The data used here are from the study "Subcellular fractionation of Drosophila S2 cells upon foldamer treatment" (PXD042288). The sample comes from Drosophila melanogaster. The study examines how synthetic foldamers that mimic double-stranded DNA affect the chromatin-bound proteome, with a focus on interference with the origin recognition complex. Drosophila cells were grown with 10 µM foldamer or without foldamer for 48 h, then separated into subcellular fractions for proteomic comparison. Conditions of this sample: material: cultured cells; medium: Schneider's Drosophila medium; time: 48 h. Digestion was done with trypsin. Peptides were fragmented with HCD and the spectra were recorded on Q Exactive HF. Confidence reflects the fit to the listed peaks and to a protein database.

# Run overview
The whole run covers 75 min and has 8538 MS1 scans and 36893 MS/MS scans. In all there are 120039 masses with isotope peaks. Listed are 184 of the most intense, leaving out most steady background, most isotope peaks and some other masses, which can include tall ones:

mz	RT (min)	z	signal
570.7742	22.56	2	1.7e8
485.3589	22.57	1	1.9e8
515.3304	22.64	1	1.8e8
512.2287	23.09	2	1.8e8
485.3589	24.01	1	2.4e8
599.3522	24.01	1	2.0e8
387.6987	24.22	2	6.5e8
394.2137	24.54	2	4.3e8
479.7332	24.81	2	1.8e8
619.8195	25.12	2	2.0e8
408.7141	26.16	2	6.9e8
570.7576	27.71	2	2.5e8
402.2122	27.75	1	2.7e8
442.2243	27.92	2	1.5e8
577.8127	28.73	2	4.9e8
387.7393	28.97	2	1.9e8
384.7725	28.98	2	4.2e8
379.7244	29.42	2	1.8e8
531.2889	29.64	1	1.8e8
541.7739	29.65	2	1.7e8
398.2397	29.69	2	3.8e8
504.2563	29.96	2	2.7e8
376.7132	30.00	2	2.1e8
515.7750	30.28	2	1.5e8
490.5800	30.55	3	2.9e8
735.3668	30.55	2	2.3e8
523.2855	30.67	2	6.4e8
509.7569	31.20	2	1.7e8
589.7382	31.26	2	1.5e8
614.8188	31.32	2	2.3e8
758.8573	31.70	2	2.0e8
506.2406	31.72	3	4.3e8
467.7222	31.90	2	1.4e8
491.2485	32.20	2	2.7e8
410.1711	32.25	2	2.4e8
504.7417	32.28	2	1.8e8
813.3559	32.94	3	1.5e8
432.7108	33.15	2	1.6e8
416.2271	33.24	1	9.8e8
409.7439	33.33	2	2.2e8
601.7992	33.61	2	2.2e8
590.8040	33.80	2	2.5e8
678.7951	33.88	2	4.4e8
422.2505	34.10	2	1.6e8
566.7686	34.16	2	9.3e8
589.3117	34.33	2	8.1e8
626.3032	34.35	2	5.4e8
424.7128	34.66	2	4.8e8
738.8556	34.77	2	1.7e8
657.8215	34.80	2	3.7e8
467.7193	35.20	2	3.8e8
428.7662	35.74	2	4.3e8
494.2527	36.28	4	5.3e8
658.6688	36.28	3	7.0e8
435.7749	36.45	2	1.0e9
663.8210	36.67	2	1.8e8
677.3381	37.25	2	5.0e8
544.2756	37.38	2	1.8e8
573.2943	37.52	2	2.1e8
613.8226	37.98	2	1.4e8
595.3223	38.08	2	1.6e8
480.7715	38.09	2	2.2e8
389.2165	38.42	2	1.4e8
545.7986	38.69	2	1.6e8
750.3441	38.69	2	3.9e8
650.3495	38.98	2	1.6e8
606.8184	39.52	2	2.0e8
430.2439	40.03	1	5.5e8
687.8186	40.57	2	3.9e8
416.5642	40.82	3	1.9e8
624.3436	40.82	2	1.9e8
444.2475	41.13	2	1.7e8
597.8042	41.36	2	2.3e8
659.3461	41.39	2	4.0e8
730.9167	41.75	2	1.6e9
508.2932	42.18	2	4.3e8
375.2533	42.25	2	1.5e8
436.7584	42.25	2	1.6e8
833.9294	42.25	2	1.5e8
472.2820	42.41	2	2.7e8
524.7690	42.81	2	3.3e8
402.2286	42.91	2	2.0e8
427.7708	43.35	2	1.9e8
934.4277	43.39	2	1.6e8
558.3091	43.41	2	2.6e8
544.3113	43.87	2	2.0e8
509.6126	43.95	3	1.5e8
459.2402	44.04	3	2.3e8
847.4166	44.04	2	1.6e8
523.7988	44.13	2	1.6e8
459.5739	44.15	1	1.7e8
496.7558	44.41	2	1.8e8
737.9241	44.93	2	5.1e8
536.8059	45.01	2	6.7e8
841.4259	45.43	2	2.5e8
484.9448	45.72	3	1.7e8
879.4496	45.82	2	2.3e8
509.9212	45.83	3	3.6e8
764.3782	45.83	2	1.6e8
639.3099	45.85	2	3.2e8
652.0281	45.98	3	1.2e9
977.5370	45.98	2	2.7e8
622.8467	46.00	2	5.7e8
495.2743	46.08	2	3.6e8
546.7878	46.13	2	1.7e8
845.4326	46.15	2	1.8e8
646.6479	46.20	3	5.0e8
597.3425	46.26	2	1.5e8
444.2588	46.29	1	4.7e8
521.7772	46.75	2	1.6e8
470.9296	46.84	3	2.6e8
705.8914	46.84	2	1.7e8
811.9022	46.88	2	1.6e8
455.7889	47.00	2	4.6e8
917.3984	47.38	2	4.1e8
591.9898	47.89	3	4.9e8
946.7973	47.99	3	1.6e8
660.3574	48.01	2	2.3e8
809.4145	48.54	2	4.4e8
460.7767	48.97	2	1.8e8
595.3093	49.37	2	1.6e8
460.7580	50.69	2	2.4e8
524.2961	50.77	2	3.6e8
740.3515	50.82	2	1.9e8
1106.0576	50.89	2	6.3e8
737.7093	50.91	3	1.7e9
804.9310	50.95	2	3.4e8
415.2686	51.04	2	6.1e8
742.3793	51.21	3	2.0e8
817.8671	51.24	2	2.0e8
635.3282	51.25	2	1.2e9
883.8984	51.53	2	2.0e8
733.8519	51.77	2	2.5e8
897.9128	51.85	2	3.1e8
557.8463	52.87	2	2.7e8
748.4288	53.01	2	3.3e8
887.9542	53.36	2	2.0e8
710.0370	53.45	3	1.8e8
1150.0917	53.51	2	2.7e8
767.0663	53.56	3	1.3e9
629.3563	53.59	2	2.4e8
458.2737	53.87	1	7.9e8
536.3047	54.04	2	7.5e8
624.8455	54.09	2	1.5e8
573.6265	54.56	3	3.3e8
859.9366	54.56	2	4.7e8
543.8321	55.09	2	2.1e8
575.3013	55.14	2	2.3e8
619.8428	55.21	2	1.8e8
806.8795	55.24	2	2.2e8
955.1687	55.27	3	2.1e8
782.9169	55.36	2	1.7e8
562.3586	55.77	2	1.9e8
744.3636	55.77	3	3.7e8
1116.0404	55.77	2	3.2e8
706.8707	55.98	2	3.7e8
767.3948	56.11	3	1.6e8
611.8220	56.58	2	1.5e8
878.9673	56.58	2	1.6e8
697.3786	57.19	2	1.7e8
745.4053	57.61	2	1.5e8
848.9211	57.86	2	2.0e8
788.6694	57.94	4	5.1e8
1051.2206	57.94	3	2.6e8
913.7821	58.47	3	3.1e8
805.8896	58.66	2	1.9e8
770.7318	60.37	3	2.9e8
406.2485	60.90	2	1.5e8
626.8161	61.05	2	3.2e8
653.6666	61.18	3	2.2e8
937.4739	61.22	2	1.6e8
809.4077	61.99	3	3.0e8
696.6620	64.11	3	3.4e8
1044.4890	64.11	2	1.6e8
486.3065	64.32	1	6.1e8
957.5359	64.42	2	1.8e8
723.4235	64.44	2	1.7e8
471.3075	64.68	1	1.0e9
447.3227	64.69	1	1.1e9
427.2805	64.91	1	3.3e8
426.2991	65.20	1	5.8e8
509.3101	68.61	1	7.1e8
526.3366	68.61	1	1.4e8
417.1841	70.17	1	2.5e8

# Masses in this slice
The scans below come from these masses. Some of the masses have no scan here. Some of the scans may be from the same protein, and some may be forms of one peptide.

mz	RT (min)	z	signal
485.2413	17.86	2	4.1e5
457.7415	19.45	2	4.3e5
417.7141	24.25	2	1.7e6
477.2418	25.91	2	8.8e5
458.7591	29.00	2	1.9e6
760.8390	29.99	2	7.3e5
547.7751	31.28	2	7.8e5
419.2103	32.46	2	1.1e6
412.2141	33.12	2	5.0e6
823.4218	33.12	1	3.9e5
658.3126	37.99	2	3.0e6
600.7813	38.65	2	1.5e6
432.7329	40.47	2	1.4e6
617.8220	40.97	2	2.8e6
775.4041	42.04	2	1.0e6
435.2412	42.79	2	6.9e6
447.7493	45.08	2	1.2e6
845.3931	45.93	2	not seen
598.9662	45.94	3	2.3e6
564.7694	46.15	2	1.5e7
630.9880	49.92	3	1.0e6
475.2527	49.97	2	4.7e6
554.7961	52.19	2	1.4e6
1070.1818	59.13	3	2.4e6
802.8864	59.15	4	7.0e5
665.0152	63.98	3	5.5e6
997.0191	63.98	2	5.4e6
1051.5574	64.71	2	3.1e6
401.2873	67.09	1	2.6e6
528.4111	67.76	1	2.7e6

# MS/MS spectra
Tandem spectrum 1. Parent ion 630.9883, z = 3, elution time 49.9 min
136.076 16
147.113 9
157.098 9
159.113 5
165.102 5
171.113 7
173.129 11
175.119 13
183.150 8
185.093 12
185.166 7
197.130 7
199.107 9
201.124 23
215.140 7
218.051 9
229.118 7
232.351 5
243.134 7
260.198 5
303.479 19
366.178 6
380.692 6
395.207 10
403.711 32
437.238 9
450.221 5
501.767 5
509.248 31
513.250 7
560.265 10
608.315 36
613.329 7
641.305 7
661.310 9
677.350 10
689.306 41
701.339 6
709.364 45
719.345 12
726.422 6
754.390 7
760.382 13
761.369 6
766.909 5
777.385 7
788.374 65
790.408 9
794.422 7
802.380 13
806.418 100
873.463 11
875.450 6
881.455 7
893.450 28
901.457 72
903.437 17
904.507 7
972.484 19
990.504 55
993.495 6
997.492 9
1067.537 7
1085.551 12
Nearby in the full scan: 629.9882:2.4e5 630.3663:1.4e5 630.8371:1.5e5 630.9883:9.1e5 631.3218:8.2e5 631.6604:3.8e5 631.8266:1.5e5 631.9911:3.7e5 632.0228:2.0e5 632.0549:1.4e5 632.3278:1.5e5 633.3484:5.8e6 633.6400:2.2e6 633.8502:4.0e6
Fragment matches: {"175.119": "y1", "395.207": "y3", "509.248": "y4", "608.315": "y5", "709.364": "y6", "806.418": "y7", "403.711": "y7 2+", "893.450": "y8", "990.504": "y9", "560.265": "b4", "689.306": "b5", "788.374": "b6", "901.457": "b7", "1085.551": "b9", "777.385": "b14 2+", "875.450": "y8-H2O", "972.484": "y9-H2O", "1067.537": "b9-H2O", "661.310": "a5", "760.382": "a6", "873.463": "a7", "157.098": "PS-CO internal", "171.113": "PT-CO internal", "173.129": "TV-CO internal", "185.093": "PS internal", "199.107": "PT internal", "201.124": "TV internal", "229.118": "EV internal", "366.178": "HEV internal", "513.250": "FHEV internal", "136.076": "imm Y"}
Match: FQFHEVLPSPTVNGYR (99%)
Source protein: tRNA (uracil(54)-C(5))-methyltransferase (B5RIS0)

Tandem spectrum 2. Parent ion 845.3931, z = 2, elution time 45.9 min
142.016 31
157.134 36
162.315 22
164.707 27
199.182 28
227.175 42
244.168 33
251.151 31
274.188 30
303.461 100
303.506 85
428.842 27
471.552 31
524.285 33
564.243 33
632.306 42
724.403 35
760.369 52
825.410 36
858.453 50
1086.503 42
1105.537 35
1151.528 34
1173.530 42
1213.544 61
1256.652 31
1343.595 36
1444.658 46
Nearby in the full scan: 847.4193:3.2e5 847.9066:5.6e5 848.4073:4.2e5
Fragment matches: none
Match: not identified

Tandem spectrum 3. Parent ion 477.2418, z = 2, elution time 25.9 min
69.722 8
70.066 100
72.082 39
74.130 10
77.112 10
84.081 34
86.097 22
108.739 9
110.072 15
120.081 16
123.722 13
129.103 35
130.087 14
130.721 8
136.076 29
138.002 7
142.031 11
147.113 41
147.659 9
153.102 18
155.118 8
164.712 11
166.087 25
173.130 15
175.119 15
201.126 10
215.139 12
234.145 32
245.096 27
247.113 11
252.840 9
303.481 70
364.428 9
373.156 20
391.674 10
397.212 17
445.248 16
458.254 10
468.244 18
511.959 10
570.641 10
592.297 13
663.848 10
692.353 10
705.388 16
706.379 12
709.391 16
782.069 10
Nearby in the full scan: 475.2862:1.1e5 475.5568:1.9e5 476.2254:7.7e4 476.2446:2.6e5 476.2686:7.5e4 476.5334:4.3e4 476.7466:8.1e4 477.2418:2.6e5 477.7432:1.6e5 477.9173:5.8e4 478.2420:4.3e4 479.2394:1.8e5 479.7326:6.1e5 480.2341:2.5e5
Fragment matches: {"147.113": "y1", "234.145": "y2", "397.212": "y3", "468.244": "y4", "709.391": "y6", "245.096": "b2", "373.156": "b3", "129.103": "y1-H2O", "130.087": "y1-NH3", "70.066": "imm P", "84.081": "imm K-NH3", "86.097": "imm L/I", "136.076": "imm Y"}
Match: PM[+15.9949]QIAYSK (95%)
Source protein: U1 small nuclear ribonucleoprotein A (snf, P43332)

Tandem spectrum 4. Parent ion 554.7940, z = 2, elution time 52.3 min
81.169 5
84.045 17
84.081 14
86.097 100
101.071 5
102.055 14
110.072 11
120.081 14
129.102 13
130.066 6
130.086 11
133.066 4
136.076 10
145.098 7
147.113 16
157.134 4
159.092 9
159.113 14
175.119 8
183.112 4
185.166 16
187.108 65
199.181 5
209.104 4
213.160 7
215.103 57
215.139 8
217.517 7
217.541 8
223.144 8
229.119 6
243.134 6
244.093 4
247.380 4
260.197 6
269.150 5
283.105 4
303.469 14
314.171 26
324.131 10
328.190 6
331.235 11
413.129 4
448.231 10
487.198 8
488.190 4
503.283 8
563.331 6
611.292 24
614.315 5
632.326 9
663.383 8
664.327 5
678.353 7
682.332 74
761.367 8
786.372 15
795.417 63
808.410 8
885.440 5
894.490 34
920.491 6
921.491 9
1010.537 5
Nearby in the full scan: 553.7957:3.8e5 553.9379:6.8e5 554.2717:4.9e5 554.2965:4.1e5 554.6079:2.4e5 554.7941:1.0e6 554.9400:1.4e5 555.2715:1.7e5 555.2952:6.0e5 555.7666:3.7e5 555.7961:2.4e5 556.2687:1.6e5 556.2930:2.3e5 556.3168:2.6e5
Fragment matches: {"175.119": "y1", "448.231": "y3", "611.292": "y4", "682.332": "y5", "795.417": "y6", "894.490": "y7", "215.103": "b2", "314.171": "b3", "187.108": "a2", "185.166": "VI-CO internal", "213.160": "VI internal", "86.097": "imm L/I", "136.076": "imm Y", "159.092": "imm W"}
Match: DVVIAYW[+15.9949]AR (75%)
Source protein: Vacuolar protein sorting-associated protein VTA1 homolog (Vta1, Q9W0B3), if the peptide is right

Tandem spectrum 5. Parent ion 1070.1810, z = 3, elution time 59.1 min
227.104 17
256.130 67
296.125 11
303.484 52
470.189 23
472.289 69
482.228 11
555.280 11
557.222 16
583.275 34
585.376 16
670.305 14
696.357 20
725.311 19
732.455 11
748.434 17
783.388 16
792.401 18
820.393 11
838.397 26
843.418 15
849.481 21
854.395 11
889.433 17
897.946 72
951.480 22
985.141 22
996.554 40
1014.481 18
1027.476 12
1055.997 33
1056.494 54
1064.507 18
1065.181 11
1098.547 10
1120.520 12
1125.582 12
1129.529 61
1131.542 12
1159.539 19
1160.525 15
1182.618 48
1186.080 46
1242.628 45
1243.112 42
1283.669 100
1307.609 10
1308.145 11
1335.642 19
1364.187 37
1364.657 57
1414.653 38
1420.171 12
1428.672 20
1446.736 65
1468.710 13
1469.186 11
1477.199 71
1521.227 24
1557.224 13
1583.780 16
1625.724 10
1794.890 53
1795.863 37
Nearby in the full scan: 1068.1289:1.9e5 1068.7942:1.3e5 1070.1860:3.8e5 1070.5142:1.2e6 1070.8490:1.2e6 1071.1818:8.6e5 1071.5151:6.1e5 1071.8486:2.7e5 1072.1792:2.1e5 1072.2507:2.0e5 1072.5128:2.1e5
Fragment matches: {"472.289": "y4", "585.376": "y5", "748.434": "y6", "849.481": "y7", "996.554": "y8", "1125.582": "y9", "1182.618": "y10", "1283.669": "y11", "1446.736": "y12", "1583.780": "y13", "792.401": "y13 2+", "1794.890": "y15", "897.946": "y15 2+", "1027.476": "y18 2+", "1055.997": "y19 2+", "1129.529": "y20 2+", "1186.080": "y21 2+", "1242.628": "y22 2+", "1335.642": "y24 2+", "1428.672": "y26 2+", "1477.199": "y27 2+", "985.141": "y27 3+", "256.130": "b3", "482.228": "b5", "725.311": "b8", "838.397": "b9", "951.480": "b10", "1098.547": "b11", "1414.653": "b15", "1625.724": "b17", "783.388": "y13-H2O 2+", "889.433": "y15-NH3 2+", "1120.520": "y20-H2O 2+", "1420.171": "y26-NH3 2+", "1468.710": "y27-NH3 2+", "820.393": "b9-H2O", "1064.507": "precursor-NH3 3+", "227.104": "PE internal", "470.189": "PEGGE internal", "583.275": "PEGGEI internal", "1056.494": "y19 2+ M+1"}
Match: PASPEGGEIIFGGSDPNHYTGEFTYLPVTR (99%)
Source protein: Cathepsin D (cathD, Q7K485)

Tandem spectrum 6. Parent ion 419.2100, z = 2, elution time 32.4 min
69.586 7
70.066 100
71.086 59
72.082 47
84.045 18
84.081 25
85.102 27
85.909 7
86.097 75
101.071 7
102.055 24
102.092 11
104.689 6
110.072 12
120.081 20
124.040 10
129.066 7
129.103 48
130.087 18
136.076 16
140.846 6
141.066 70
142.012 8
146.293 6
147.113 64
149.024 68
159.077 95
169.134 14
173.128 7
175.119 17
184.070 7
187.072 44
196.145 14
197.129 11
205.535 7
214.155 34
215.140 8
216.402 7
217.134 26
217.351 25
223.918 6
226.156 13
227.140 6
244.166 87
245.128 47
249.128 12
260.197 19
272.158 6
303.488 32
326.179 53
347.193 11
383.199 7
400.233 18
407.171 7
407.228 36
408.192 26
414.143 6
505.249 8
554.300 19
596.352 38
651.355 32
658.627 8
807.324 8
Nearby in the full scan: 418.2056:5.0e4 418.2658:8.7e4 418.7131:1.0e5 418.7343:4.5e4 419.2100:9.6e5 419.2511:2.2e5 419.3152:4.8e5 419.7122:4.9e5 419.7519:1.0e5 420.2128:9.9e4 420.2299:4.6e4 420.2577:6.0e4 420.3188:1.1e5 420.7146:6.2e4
Fragment matches: {"147.113": "y1", "244.166": "y2", "407.228": "y3", "554.300": "y4", "651.355": "y5", "326.179": "y5 2+", "187.072": "b2", "129.103": "y1-H2O", "130.087": "y1-NH3", "226.156": "y2-H2O", "227.140": "y2-NH3", "159.077": "a2", "408.192": "PFY internal", "505.249": "PFYP internal", "70.066": "imm P", "84.045": "imm E-H2O", "84.081": "imm K-NH3", "102.055": "imm E", "120.081": "imm F", "136.076": "imm Y"}
Match: GEPFYPK (99%)
Source protein: tRNA (uracil(54)-C(5))-methyltransferase (B5RIS0)

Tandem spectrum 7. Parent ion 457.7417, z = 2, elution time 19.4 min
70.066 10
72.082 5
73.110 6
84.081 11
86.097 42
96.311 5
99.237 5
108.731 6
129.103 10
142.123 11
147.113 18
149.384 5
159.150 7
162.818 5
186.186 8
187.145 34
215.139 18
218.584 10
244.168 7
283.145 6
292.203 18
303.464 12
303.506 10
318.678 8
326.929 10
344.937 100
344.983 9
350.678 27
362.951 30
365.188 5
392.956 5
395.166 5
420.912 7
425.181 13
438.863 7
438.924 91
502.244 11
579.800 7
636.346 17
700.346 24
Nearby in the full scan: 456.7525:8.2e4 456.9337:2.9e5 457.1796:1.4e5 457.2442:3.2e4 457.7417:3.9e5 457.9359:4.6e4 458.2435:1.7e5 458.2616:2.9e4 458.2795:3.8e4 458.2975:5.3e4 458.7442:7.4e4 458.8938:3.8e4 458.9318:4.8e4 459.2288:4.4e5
Fragment matches: {"147.113": "y1", "365.188": "y3", "502.244": "y4", "700.346": "y6", "350.678": "y6 2+", "215.139": "b2", "129.103": "y1-H2O", "636.346": "y6-CH4SO", "318.678": "y6-CH4SO 2+", "187.145": "a2", "70.066": "imm P", "84.081": "imm K-NH3", "86.097": "imm L/I"}
Match: ITPTHAM[+15.9949]K (98%)
Source protein: U1 small nuclear ribonucleoprotein A (snf, P43332)

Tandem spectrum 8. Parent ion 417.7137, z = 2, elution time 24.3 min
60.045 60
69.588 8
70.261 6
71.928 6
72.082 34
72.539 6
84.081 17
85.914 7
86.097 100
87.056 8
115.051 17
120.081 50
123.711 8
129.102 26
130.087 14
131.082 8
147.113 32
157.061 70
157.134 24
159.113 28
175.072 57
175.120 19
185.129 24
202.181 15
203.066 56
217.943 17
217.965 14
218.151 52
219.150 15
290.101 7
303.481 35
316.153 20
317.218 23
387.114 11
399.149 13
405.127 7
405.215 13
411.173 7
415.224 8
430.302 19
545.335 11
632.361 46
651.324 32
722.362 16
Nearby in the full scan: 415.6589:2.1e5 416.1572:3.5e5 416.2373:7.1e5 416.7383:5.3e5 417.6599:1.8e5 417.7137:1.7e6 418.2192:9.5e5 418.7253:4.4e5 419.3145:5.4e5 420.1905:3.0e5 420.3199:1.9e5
Fragment matches: {"147.113": "y1", "218.151": "y2", "317.218": "y3", "430.302": "y4", "545.335": "y5", "632.361": "y6", "203.066": "b2", "290.101": "b3", "405.127": "b4", "129.102": "y1-H2O", "130.087": "y1-NH3", "387.114": "b4-H2O", "60.045": "a1", "175.072": "a2", "316.153": "SDI internal", "72.082": "imm V", "84.081": "imm K-NH3", "86.097": "imm L/I"}
Match: SDSDIVAK (99%)
Source protein: U1 small nuclear ribonucleoprotein A (snf, P43332)

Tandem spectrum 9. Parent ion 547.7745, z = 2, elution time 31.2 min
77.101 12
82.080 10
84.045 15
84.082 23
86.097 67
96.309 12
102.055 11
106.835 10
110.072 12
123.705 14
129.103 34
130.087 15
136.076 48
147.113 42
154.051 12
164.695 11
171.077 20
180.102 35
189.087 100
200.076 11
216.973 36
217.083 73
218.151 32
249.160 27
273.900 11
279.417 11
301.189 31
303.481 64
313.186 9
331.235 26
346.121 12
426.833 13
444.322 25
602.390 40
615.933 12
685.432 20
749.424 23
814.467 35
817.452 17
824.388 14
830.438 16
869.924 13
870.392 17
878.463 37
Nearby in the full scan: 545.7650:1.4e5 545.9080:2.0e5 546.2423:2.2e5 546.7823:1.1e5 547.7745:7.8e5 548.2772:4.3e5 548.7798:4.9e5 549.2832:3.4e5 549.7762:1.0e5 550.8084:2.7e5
Fragment matches: {"147.113": "y1", "218.151": "y2", "331.235": "y3", "444.322": "y4", "602.390": "y6", "749.424": "y7", "878.463": "y8", "217.083": "b2", "129.103": "y1-H2O", "130.087": "y1-NH3", "814.467": "y8-CH4SO", "189.087": "a2", "84.045": "imm E-H2O", "84.082": "imm K-NH3", "86.097": "imm L/I", "102.055": "imm E"}
Match: SEEM[+15.9949]SALLAK (99%)
Source protein: tRNA (uracil(54)-C(5))-methyltransferase (B5RIS0)

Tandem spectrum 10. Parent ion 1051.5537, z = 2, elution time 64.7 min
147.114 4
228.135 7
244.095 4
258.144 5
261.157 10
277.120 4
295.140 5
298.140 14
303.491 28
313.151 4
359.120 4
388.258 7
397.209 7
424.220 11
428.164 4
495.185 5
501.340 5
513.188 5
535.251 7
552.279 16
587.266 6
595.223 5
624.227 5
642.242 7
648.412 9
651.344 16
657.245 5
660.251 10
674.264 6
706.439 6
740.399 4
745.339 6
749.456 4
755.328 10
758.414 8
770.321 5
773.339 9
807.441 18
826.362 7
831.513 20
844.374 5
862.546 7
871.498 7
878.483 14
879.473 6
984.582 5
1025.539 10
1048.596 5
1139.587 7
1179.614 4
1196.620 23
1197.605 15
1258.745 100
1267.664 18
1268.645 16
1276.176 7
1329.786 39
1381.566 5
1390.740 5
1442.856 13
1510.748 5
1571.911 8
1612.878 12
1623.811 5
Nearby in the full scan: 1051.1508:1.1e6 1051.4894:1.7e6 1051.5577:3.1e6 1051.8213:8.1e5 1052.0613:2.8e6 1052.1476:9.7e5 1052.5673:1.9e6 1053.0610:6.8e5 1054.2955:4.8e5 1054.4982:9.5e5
Fragment matches: {"147.114": "y1", "388.258": "y3", "501.340": "y4", "648.412": "y5", "749.456": "y6", "862.546": "y7", "1258.745": "y11", "1329.786": "y12", "1442.856": "y13", "1571.911": "y14", "244.095": "b3", "660.251": "b7", "773.339": "b8", "844.374": "b9", "258.144": "y2-NH3", "642.242": "b7-H2O", "755.328": "b8-H2O", "826.362": "b9-H2O", "745.339": "a8", "397.209": "PLAD internal"}
Match: ADGGTEELAPLADLTFLLQK (99%)
Source protein: Probable alpha-aspartyl dipeptidase (CG2200, Q9VYH3)

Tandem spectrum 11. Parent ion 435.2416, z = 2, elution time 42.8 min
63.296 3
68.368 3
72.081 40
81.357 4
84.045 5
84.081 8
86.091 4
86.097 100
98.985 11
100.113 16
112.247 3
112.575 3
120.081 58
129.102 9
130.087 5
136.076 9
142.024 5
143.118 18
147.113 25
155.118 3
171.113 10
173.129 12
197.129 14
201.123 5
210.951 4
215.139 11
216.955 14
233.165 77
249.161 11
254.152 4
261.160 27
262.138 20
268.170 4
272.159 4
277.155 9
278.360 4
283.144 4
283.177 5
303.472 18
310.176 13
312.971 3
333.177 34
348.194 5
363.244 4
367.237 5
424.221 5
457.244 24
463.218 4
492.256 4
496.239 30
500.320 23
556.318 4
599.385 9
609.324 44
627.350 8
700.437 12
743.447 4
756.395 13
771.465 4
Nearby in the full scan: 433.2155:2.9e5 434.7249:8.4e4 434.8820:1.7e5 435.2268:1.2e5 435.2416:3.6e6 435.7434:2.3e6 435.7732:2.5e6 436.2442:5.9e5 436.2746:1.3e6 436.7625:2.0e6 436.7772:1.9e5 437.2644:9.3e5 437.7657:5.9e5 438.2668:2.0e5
Fragment matches: {"147.113": "y1", "262.138": "y2", "333.177": "y3", "496.239": "y4", "609.324": "y5", "756.395": "y6", "261.160": "b2", "129.102": "y1-H2O", "130.087": "y1-NH3", "233.165": "a2", "249.161": "LY-CO internal", "277.155": "LY internal", "348.194": "LYA internal", "424.221": "FLY internal", "463.218": "LYAD internal", "84.081": "imm K-NH3", "86.097": "imm L/I", "120.081": "imm F", "136.076": "imm Y"}
Match: LFLYADK (99%)
Source protein: Vacuolar protein sorting-associated protein VTA1 homolog (Vta1, Q9W0B3)

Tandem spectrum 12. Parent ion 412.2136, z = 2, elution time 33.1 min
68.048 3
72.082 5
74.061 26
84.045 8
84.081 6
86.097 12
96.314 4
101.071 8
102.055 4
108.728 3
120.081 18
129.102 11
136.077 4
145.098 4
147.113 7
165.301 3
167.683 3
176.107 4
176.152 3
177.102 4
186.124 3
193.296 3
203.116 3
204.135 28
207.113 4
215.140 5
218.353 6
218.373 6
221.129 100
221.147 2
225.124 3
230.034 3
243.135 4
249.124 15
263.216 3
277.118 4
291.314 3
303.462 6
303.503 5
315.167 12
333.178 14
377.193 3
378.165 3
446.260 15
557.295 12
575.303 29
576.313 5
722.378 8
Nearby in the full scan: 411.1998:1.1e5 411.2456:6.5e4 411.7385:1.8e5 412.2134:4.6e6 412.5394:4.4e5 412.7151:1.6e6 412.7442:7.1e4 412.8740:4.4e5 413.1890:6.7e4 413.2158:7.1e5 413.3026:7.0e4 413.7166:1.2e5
Fragment matches: {"147.113": "y1", "204.135": "y2", "333.178": "y3", "446.260": "y4", "575.303": "y5", "722.378": "y6", "249.124": "b2", "378.165": "b3", "129.102": "y1-H2O", "186.124": "y2-H2O", "315.167": "y3-H2O", "557.295": "y5-H2O", "74.061": "a1", "221.129": "a2", "215.140": "EL-CO internal", "225.124": "EL-H2O internal", "243.135": "EL internal", "277.118": "FE internal", "84.045": "imm E-H2O", "84.081": "imm K-NH3", "86.097": "imm L/I", "102.055": "imm E", "120.081": "imm F"}
Match: TFELEGK (99%)
Source protein: Cathepsin D (cathD, Q7K485)

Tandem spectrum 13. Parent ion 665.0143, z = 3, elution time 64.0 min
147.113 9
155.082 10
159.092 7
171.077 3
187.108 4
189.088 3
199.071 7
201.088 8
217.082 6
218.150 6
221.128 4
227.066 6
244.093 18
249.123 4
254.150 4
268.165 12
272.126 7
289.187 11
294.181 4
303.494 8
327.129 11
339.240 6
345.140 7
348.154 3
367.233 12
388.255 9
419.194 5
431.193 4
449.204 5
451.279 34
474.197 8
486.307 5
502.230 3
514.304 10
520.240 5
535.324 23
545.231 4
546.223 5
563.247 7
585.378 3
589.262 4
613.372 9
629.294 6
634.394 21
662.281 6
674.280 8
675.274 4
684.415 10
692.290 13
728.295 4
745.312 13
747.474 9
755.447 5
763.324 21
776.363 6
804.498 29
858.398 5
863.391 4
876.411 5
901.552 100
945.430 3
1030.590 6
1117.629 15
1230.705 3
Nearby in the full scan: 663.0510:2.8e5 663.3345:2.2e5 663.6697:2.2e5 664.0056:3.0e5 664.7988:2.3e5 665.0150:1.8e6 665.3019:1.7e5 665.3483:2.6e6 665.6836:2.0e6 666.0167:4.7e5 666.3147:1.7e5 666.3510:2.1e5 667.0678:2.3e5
Fragment matches: {"147.113": "y1", "218.150": "y2", "289.187": "y3", "388.255": "y4", "535.324": "y5", "268.165": "y5 2+", "634.394": "y6", "747.474": "y7", "804.498": "y8", "901.552": "y9", "451.279": "y9 2+", "1030.590": "y10", "1117.629": "y11", "1230.705": "y12", "244.093": "b2", "345.140": "b3", "563.247": "b5", "692.290": "b6", "763.324": "b7", "876.411": "b8", "227.066": "b2-NH3", "327.129": "b3-H2O", "474.197": "b4-H2O", "545.231": "b5-H2O", "546.223": "b5-NH3", "674.280": "b6-H2O", "745.312": "b7-H2O", "858.398": "b8-H2O", "945.430": "b9-H2O", "155.082": "PG internal", "189.088": "SE-CO internal", "199.071": "SE-H2O internal", "201.088": "AE internal", "217.082": "SE internal", "221.128": "TF-CO internal", "249.123": "TF internal", "272.126": "AEA internal", "348.154": "FAE internal", "367.233": "PGLV internal", "419.194": "FAEA internal", "449.204": "TFAE internal", "514.304": "PGLVF internal", "613.372": "PGLVFV internal"}
Match: DQTFAEALSEPGLVFVAAK (99%)
Source protein: Cathepsin D (cathD, Q7K485)

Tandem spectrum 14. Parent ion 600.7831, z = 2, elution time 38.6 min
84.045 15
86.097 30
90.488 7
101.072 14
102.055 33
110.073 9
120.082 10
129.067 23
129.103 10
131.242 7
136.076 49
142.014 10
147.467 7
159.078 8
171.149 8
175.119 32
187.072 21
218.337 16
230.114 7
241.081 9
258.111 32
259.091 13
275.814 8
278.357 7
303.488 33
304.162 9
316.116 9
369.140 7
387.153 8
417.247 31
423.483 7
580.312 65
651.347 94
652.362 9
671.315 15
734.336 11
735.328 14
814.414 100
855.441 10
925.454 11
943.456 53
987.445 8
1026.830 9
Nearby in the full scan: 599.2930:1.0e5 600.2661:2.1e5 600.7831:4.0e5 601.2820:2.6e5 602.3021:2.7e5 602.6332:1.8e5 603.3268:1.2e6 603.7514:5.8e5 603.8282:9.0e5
Fragment matches: {"175.119": "y1", "304.162": "y2", "417.247": "y3", "580.312": "y4", "651.347": "y5", "814.414": "y6", "943.456": "y7", "129.067": "b2", "258.111": "b3", "387.153": "b4", "925.454": "y7-H2O", "369.140": "b4-H2O", "101.072": "a2", "230.114": "a3", "159.078": "GE-CO internal", "187.072": "GE internal", "316.116": "GEE internal", "84.045": "imm E-H2O", "86.097": "imm L/I", "102.055": "imm E", "136.076": "imm Y"}
Match: AGEEYAYLER (99%)
Source protein: tRNA (uracil(54)-C(5))-methyltransferase (B5RIS0)

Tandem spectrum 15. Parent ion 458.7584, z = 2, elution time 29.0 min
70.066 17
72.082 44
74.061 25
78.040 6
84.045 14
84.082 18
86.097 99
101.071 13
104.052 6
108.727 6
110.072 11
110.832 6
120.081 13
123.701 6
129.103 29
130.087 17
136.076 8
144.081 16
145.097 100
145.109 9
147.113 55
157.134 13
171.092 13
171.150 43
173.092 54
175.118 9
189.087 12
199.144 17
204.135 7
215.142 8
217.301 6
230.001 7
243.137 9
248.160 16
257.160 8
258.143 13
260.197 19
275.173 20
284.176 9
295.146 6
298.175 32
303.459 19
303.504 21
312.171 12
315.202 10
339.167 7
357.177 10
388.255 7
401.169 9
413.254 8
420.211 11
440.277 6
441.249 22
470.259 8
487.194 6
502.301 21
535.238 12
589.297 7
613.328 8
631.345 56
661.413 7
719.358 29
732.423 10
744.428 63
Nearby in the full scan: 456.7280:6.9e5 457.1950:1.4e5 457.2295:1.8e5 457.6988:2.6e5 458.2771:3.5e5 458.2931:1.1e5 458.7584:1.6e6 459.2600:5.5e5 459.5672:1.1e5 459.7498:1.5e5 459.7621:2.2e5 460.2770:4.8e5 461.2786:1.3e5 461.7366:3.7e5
Fragment matches: {"147.113": "y1", "275.173": "y2", "388.255": "y3", "502.301": "y4", "631.345": "y5", "744.428": "y6", "173.092": "b2", "129.103": "y1-H2O", "130.087": "y1-NH3", "257.160": "y2-H2O", "258.143": "y2-NH3", "243.137": "y4-NH3 2+", "613.328": "y5-H2O", "74.061": "a1", "145.097": "a2", "339.167": "IEN-H2O internal", "357.177": "IEN internal", "470.259": "IENL internal", "84.045": "imm E-H2O", "84.082": "imm K-NH3", "86.097": "imm L/I", "101.071": "imm Q"}
Match: TAIENLQK (99%)
Source protein: Vacuolar protein sorting-associated protein VTA1 homolog (Vta1, Q9W0B3)

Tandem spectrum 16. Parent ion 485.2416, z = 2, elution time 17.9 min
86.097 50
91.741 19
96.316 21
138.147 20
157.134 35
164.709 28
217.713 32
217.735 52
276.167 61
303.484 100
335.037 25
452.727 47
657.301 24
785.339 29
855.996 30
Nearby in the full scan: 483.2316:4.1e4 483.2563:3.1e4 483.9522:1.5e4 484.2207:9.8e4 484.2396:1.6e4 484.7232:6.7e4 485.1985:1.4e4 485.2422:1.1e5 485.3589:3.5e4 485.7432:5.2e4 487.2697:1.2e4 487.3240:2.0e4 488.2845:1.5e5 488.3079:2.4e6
Fragment matches: {"276.167": "y2", "657.301": "y5", "785.339": "y6", "157.134": "a2", "86.097": "imm L/I"}
Match: LAQEHDTR (90%)
Source protein: Vacuolar protein sorting-associated protein VTA1 homolog (Vta1, Q9W0B3)

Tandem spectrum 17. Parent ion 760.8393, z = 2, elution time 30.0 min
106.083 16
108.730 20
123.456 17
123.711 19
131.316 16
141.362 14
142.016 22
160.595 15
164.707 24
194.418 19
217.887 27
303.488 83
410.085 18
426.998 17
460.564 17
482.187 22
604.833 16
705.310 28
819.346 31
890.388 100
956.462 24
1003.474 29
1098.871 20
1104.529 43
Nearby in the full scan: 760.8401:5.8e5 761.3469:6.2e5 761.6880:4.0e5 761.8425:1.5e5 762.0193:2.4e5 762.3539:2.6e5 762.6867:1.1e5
Fragment matches: {"705.310": "y7", "819.346": "y8", "890.388": "y9", "1003.474": "y10", "1104.529": "y11"}
Match: ADETTLANGEDEAGK (90%)
Source protein: tRNA (uracil(54)-C(5))-methyltransferase (B5RIS0)

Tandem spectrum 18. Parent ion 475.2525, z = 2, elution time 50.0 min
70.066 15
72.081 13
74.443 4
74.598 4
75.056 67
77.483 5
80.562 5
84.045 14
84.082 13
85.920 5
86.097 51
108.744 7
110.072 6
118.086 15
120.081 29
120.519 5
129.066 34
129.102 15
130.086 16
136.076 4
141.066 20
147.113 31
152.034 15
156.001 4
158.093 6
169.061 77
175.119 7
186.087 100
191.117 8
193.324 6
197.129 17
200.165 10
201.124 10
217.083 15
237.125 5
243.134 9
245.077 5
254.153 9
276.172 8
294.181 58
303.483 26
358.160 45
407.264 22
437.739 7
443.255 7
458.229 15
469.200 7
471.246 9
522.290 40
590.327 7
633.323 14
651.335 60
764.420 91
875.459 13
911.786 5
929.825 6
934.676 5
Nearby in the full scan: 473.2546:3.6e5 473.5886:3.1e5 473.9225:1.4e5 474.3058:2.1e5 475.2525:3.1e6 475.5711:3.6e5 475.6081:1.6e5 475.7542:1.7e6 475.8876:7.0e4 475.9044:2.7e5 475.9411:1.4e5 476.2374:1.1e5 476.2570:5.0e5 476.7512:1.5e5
Fragment matches: {"147.113": "y1", "294.181": "y2", "407.264": "y3", "522.290": "y4", "651.335": "y5", "764.420": "y6", "186.087": "b2", "129.102": "y1-H2O", "130.086": "y1-NH3", "276.172": "y2-H2O", "633.323": "y5-H2O", "875.459": "y7-NH3", "437.739": "y7-H2O 2+", "169.061": "b2-NH3", "158.093": "a2", "217.083": "ED-CO internal", "243.134": "LE internal", "245.077": "ED internal", "358.160": "LED internal", "471.246": "LEDL internal", "84.045": "imm E-H2O", "84.082": "imm K-NH3", "86.097": "imm L/I", "120.081": "imm F"}
Match: GQLEDLFK (99%)
Source protein: Probable alpha-aspartyl dipeptidase (CG2200, Q9VYH3)

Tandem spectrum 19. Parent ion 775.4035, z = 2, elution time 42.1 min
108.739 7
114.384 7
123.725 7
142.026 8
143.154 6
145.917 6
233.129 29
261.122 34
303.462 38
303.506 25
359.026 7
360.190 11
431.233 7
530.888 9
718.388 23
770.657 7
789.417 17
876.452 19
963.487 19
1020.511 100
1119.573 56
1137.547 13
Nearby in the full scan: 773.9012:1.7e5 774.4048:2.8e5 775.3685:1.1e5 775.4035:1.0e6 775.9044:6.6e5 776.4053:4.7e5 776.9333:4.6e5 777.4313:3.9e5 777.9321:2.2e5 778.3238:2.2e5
Fragment matches: {"718.388": "y7", "789.417": "y8", "876.452": "y9", "963.487": "y10", "1020.511": "y11", "1119.573": "y12", "431.233": "b4", "233.129": "PY-CO internal", "261.122": "PY internal", "360.190": "PYV internal"}
Match: GLPYVGSSAGTNVATR (90%)
Source protein: Probable alpha-aspartyl dipeptidase (CG2200, Q9VYH3)

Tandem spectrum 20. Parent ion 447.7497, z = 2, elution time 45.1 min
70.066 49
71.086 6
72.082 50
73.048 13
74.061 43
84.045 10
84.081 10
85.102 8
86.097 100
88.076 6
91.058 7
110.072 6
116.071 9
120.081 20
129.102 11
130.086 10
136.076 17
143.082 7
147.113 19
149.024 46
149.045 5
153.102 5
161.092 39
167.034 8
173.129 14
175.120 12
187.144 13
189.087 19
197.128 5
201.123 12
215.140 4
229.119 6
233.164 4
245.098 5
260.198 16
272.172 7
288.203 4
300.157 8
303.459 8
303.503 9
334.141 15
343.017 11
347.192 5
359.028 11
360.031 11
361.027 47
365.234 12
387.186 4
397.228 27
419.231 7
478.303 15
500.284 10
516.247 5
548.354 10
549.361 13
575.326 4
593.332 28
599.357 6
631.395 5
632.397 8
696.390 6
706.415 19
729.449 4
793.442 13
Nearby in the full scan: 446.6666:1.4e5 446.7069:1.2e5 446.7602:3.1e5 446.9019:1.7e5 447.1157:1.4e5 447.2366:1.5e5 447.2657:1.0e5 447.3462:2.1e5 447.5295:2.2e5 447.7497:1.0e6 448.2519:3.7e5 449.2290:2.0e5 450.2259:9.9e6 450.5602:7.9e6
Fragment matches: {"147.113": "y1", "260.198": "y2", "478.303": "y4", "593.332": "y5", "706.415": "y6", "793.442": "y7", "397.228": "y7 2+", "189.087": "b2", "129.102": "y1-H2O", "130.086": "y1-NH3", "74.061": "a1", "161.092": "a2", "300.157": "IDA internal", "334.141": "DAF internal", "387.186": "SIDA internal", "84.081": "imm K-NH3", "86.097": "imm L/I", "120.081": "imm F"}
Match: TSIDAFIK (99%)
Source protein: Probable DNA replication complex GINS protein PSF2 (Psf2, Q9VQY9)

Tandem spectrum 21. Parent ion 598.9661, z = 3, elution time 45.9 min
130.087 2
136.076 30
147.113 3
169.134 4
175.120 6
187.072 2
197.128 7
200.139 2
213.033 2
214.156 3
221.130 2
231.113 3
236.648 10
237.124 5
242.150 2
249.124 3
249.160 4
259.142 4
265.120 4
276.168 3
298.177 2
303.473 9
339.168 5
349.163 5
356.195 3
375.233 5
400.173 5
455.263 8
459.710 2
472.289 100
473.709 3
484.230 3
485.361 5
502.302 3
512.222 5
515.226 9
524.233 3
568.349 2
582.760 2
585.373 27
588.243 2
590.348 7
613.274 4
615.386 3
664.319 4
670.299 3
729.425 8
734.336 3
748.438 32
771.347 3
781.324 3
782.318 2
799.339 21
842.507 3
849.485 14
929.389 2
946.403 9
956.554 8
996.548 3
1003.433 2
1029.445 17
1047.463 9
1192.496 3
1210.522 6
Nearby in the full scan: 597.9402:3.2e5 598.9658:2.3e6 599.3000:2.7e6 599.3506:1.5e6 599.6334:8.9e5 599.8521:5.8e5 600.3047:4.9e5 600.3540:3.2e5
Against scan 5, this peptide measures about 1413.64 Da lighter. The peaks in common include scan 5's y4, y5, y6, y7 and y8.
Fragment matches: {"175.120": "y1", "276.168": "y2", "375.233": "y3", "472.289": "y4", "236.648": "y4 2+", "585.373": "y5", "748.438": "y6", "849.485": "y7", "996.548": "y8", "349.163": "b3", "512.222": "b4", "613.274": "b5", "670.299": "b6", "799.339": "b7", "400.173": "b7 2+", "946.403": "b8", "473.709": "b8 2+", "1047.463": "b9", "524.233": "b9 2+", "1210.522": "b10", "259.142": "y2-NH3", "455.263": "y4-NH3", "568.349": "y5-NH3", "781.324": "b7-H2O", "782.318": "b7-NH3", "929.389": "b8-NH3", "1029.445": "b9-H2O", "515.226": "b9-H2O 2+", "484.230": "a4", "771.347": "a7", "169.134": "PV-CO internal", "187.072": "GE internal", "197.128": "PV internal", "221.130": "FT-CO internal", "231.113": "FT-H2O internal", "237.124": "YT-CO internal", "249.124": "FT internal", "265.120": "YT internal", "298.177": "PVT internal", "136.076": "imm Y"}
Match: PNHYTGEFTYLPVTR (99%)
Source protein: Cathepsin D (cathD, Q7K485)

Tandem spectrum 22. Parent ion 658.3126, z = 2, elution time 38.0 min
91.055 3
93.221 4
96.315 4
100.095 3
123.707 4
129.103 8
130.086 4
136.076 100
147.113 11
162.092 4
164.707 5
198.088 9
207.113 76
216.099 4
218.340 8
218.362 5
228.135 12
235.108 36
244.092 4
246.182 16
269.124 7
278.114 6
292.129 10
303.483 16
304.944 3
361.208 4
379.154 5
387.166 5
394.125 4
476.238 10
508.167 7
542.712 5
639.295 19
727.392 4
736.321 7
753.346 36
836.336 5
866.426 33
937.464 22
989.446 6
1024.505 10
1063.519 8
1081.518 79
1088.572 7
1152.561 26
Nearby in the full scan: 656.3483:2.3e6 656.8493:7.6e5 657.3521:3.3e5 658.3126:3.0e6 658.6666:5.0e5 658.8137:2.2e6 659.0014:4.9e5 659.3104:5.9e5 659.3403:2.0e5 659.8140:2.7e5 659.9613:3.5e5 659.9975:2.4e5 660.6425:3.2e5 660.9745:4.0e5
Fragment matches: {"147.113": "y1", "246.182": "y2", "361.208": "y3", "476.238": "y4", "639.295": "y5", "753.346": "y6", "866.426": "y7", "937.464": "y8", "1024.505": "y9", "1081.518": "y10", "1152.561": "y11", "235.108": "b2", "292.129": "b3", "129.103": "y1-H2O", "130.086": "y1-NH3", "736.321": "y6-NH3", "1063.519": "y10-H2O", "207.113": "a2", "198.088": "AGS-H2O internal", "216.099": "AGS internal", "228.135": "LN internal", "278.114": "NY internal", "394.125": "YDD internal", "508.167": "NYDD internal", "136.076": "imm Y"}
Match: YAGSALNYDDVK (99%)
Source protein: Vacuolar protein sorting-associated protein VTA1 homolog (Vta1, Q9W0B3)

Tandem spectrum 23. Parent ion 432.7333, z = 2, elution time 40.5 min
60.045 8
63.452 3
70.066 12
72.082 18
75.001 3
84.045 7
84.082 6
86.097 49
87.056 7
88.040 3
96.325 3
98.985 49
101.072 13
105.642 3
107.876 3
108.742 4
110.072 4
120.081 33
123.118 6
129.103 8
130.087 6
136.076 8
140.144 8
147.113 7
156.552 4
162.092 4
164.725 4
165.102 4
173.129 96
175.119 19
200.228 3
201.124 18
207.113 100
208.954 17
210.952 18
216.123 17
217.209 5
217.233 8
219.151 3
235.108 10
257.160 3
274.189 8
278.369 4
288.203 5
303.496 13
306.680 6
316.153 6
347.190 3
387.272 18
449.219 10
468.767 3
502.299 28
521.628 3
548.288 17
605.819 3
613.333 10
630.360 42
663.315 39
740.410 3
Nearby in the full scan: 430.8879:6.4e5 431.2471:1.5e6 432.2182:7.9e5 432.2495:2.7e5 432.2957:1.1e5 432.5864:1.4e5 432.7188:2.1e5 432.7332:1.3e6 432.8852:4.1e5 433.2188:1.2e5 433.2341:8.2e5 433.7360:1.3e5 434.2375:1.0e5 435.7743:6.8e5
Fragment matches: {"175.119": "y1", "274.189": "y2", "387.272": "y3", "502.299": "y4", "630.360": "y5", "235.108": "b2", "257.160": "y2-NH3", "613.333": "y5-NH3", "306.680": "y5-H2O 2+", "60.045": "a1", "207.113": "a2", "72.082": "imm V", "84.045": "imm Q-NH3", "86.097": "imm L/I", "88.040": "imm D", "101.072": "imm Q", "120.081": "imm F"}
Match: SFQDLVR (99%)
Source protein: tRNA (uracil(54)-C(5))-methyltransferase (B5RIS0)

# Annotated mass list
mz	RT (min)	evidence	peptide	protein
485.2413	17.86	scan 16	LAQEHDTR	Vta1
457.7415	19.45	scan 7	ITPTHAM[+15.9949]K	snf
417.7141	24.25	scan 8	SDSDIVAK	snf
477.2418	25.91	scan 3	PM[+15.9949]QIAYSK	snf
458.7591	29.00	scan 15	TAIENLQK	Vta1
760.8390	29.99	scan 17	ADETTLANGEDEAGK	tRNA (uracil(54)-C(5))-methyltransferase (B5RIS0)
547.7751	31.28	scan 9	SEEM[+15.9949]SALLAK	tRNA (uracil(54)-C(5))-methyltransferase (B5RIS0)
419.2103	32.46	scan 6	GEPFYPK	tRNA (uracil(54)-C(5))-methyltransferase (B5RIS0)
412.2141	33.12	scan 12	TFELEGK	cathD
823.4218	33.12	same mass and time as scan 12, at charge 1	TFELEGK	cathD
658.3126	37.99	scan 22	YAGSALNYDDVK	Vta1
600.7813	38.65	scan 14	AGEEYAYLER	tRNA (uracil(54)-C(5))-methyltransferase (B5RIS0)
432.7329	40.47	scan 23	SFQDLVR	tRNA (uracil(54)-C(5))-methyltransferase (B5RIS0)
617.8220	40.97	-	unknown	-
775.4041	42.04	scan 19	GLPYVGSSAGTNVATR	CG2200
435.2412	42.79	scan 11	LFLYADK	Vta1
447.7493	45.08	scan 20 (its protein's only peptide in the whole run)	TSIDAFIK	Psf2 (rests on one peptide)
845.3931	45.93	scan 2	unknown	-
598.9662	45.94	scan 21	PNHYTGEFTYLPVTR	cathD
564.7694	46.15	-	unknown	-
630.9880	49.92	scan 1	FQFHEVLPSPTVNGYR	tRNA (uracil(54)-C(5))-methyltransferase (B5RIS0)
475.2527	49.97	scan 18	GQLEDLFK	CG2200
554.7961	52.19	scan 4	DVVIAYW[+15.9949]AR (uncertain)	Vta1, if the peptide is right
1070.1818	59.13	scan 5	PASPEGGEIIFGGSDPNHYTGEFTYLPVTR	cathD
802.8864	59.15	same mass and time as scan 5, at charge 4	PASPEGGEIIFGGSDPNHYTGEFTYLPVTR	cathD
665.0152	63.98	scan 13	DQTFAEALSEPGLVFVAAK	cathD
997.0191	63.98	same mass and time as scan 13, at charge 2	DQTFAEALSEPGLVFVAAK	cathD
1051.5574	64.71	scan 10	ADGGTEELAPLADLTFLLQK	CG2200
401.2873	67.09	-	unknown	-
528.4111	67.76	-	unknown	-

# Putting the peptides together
- Scans 1, 6, 9, 14, 17 and 23: 6 peptides of tRNA (uracil(54)-C(5))-methyltransferase (B5RIS0). These scans cover residues 54-78, 205-214, 233-248, 298-304 and 575-581 of its 640 residues.
- Scans 3, 7 and 8: 3 peptides of U1 small nuclear ribonucleoprotein A (snf, P43332). These scans cover residues 78-93 and 203-210 of its 216 residues.
- Scans 5, 12, 13 and 21: 4 peptides of Cathepsin D (cathD, Q7K485). These scans cover residues 159-177, 220-249 and 328-334 of its 392 residues.
- Scans 10, 18 and 19: 3 peptides of Probable alpha-aspartyl dipeptidase (CG2200, Q9VYH3). These scans cover residues 26-33, 118-133 and 221-240 of its 240 residues.
- Scans 11, 15, 16 and 22: 4 peptides of Vacuolar protein sorting-associated protein VTA1 homolog (Vta1, Q9W0B3). These scans cover residues 19-26, 93-99 and 287-306 of its 316 residues. Scan 4 may belong here too.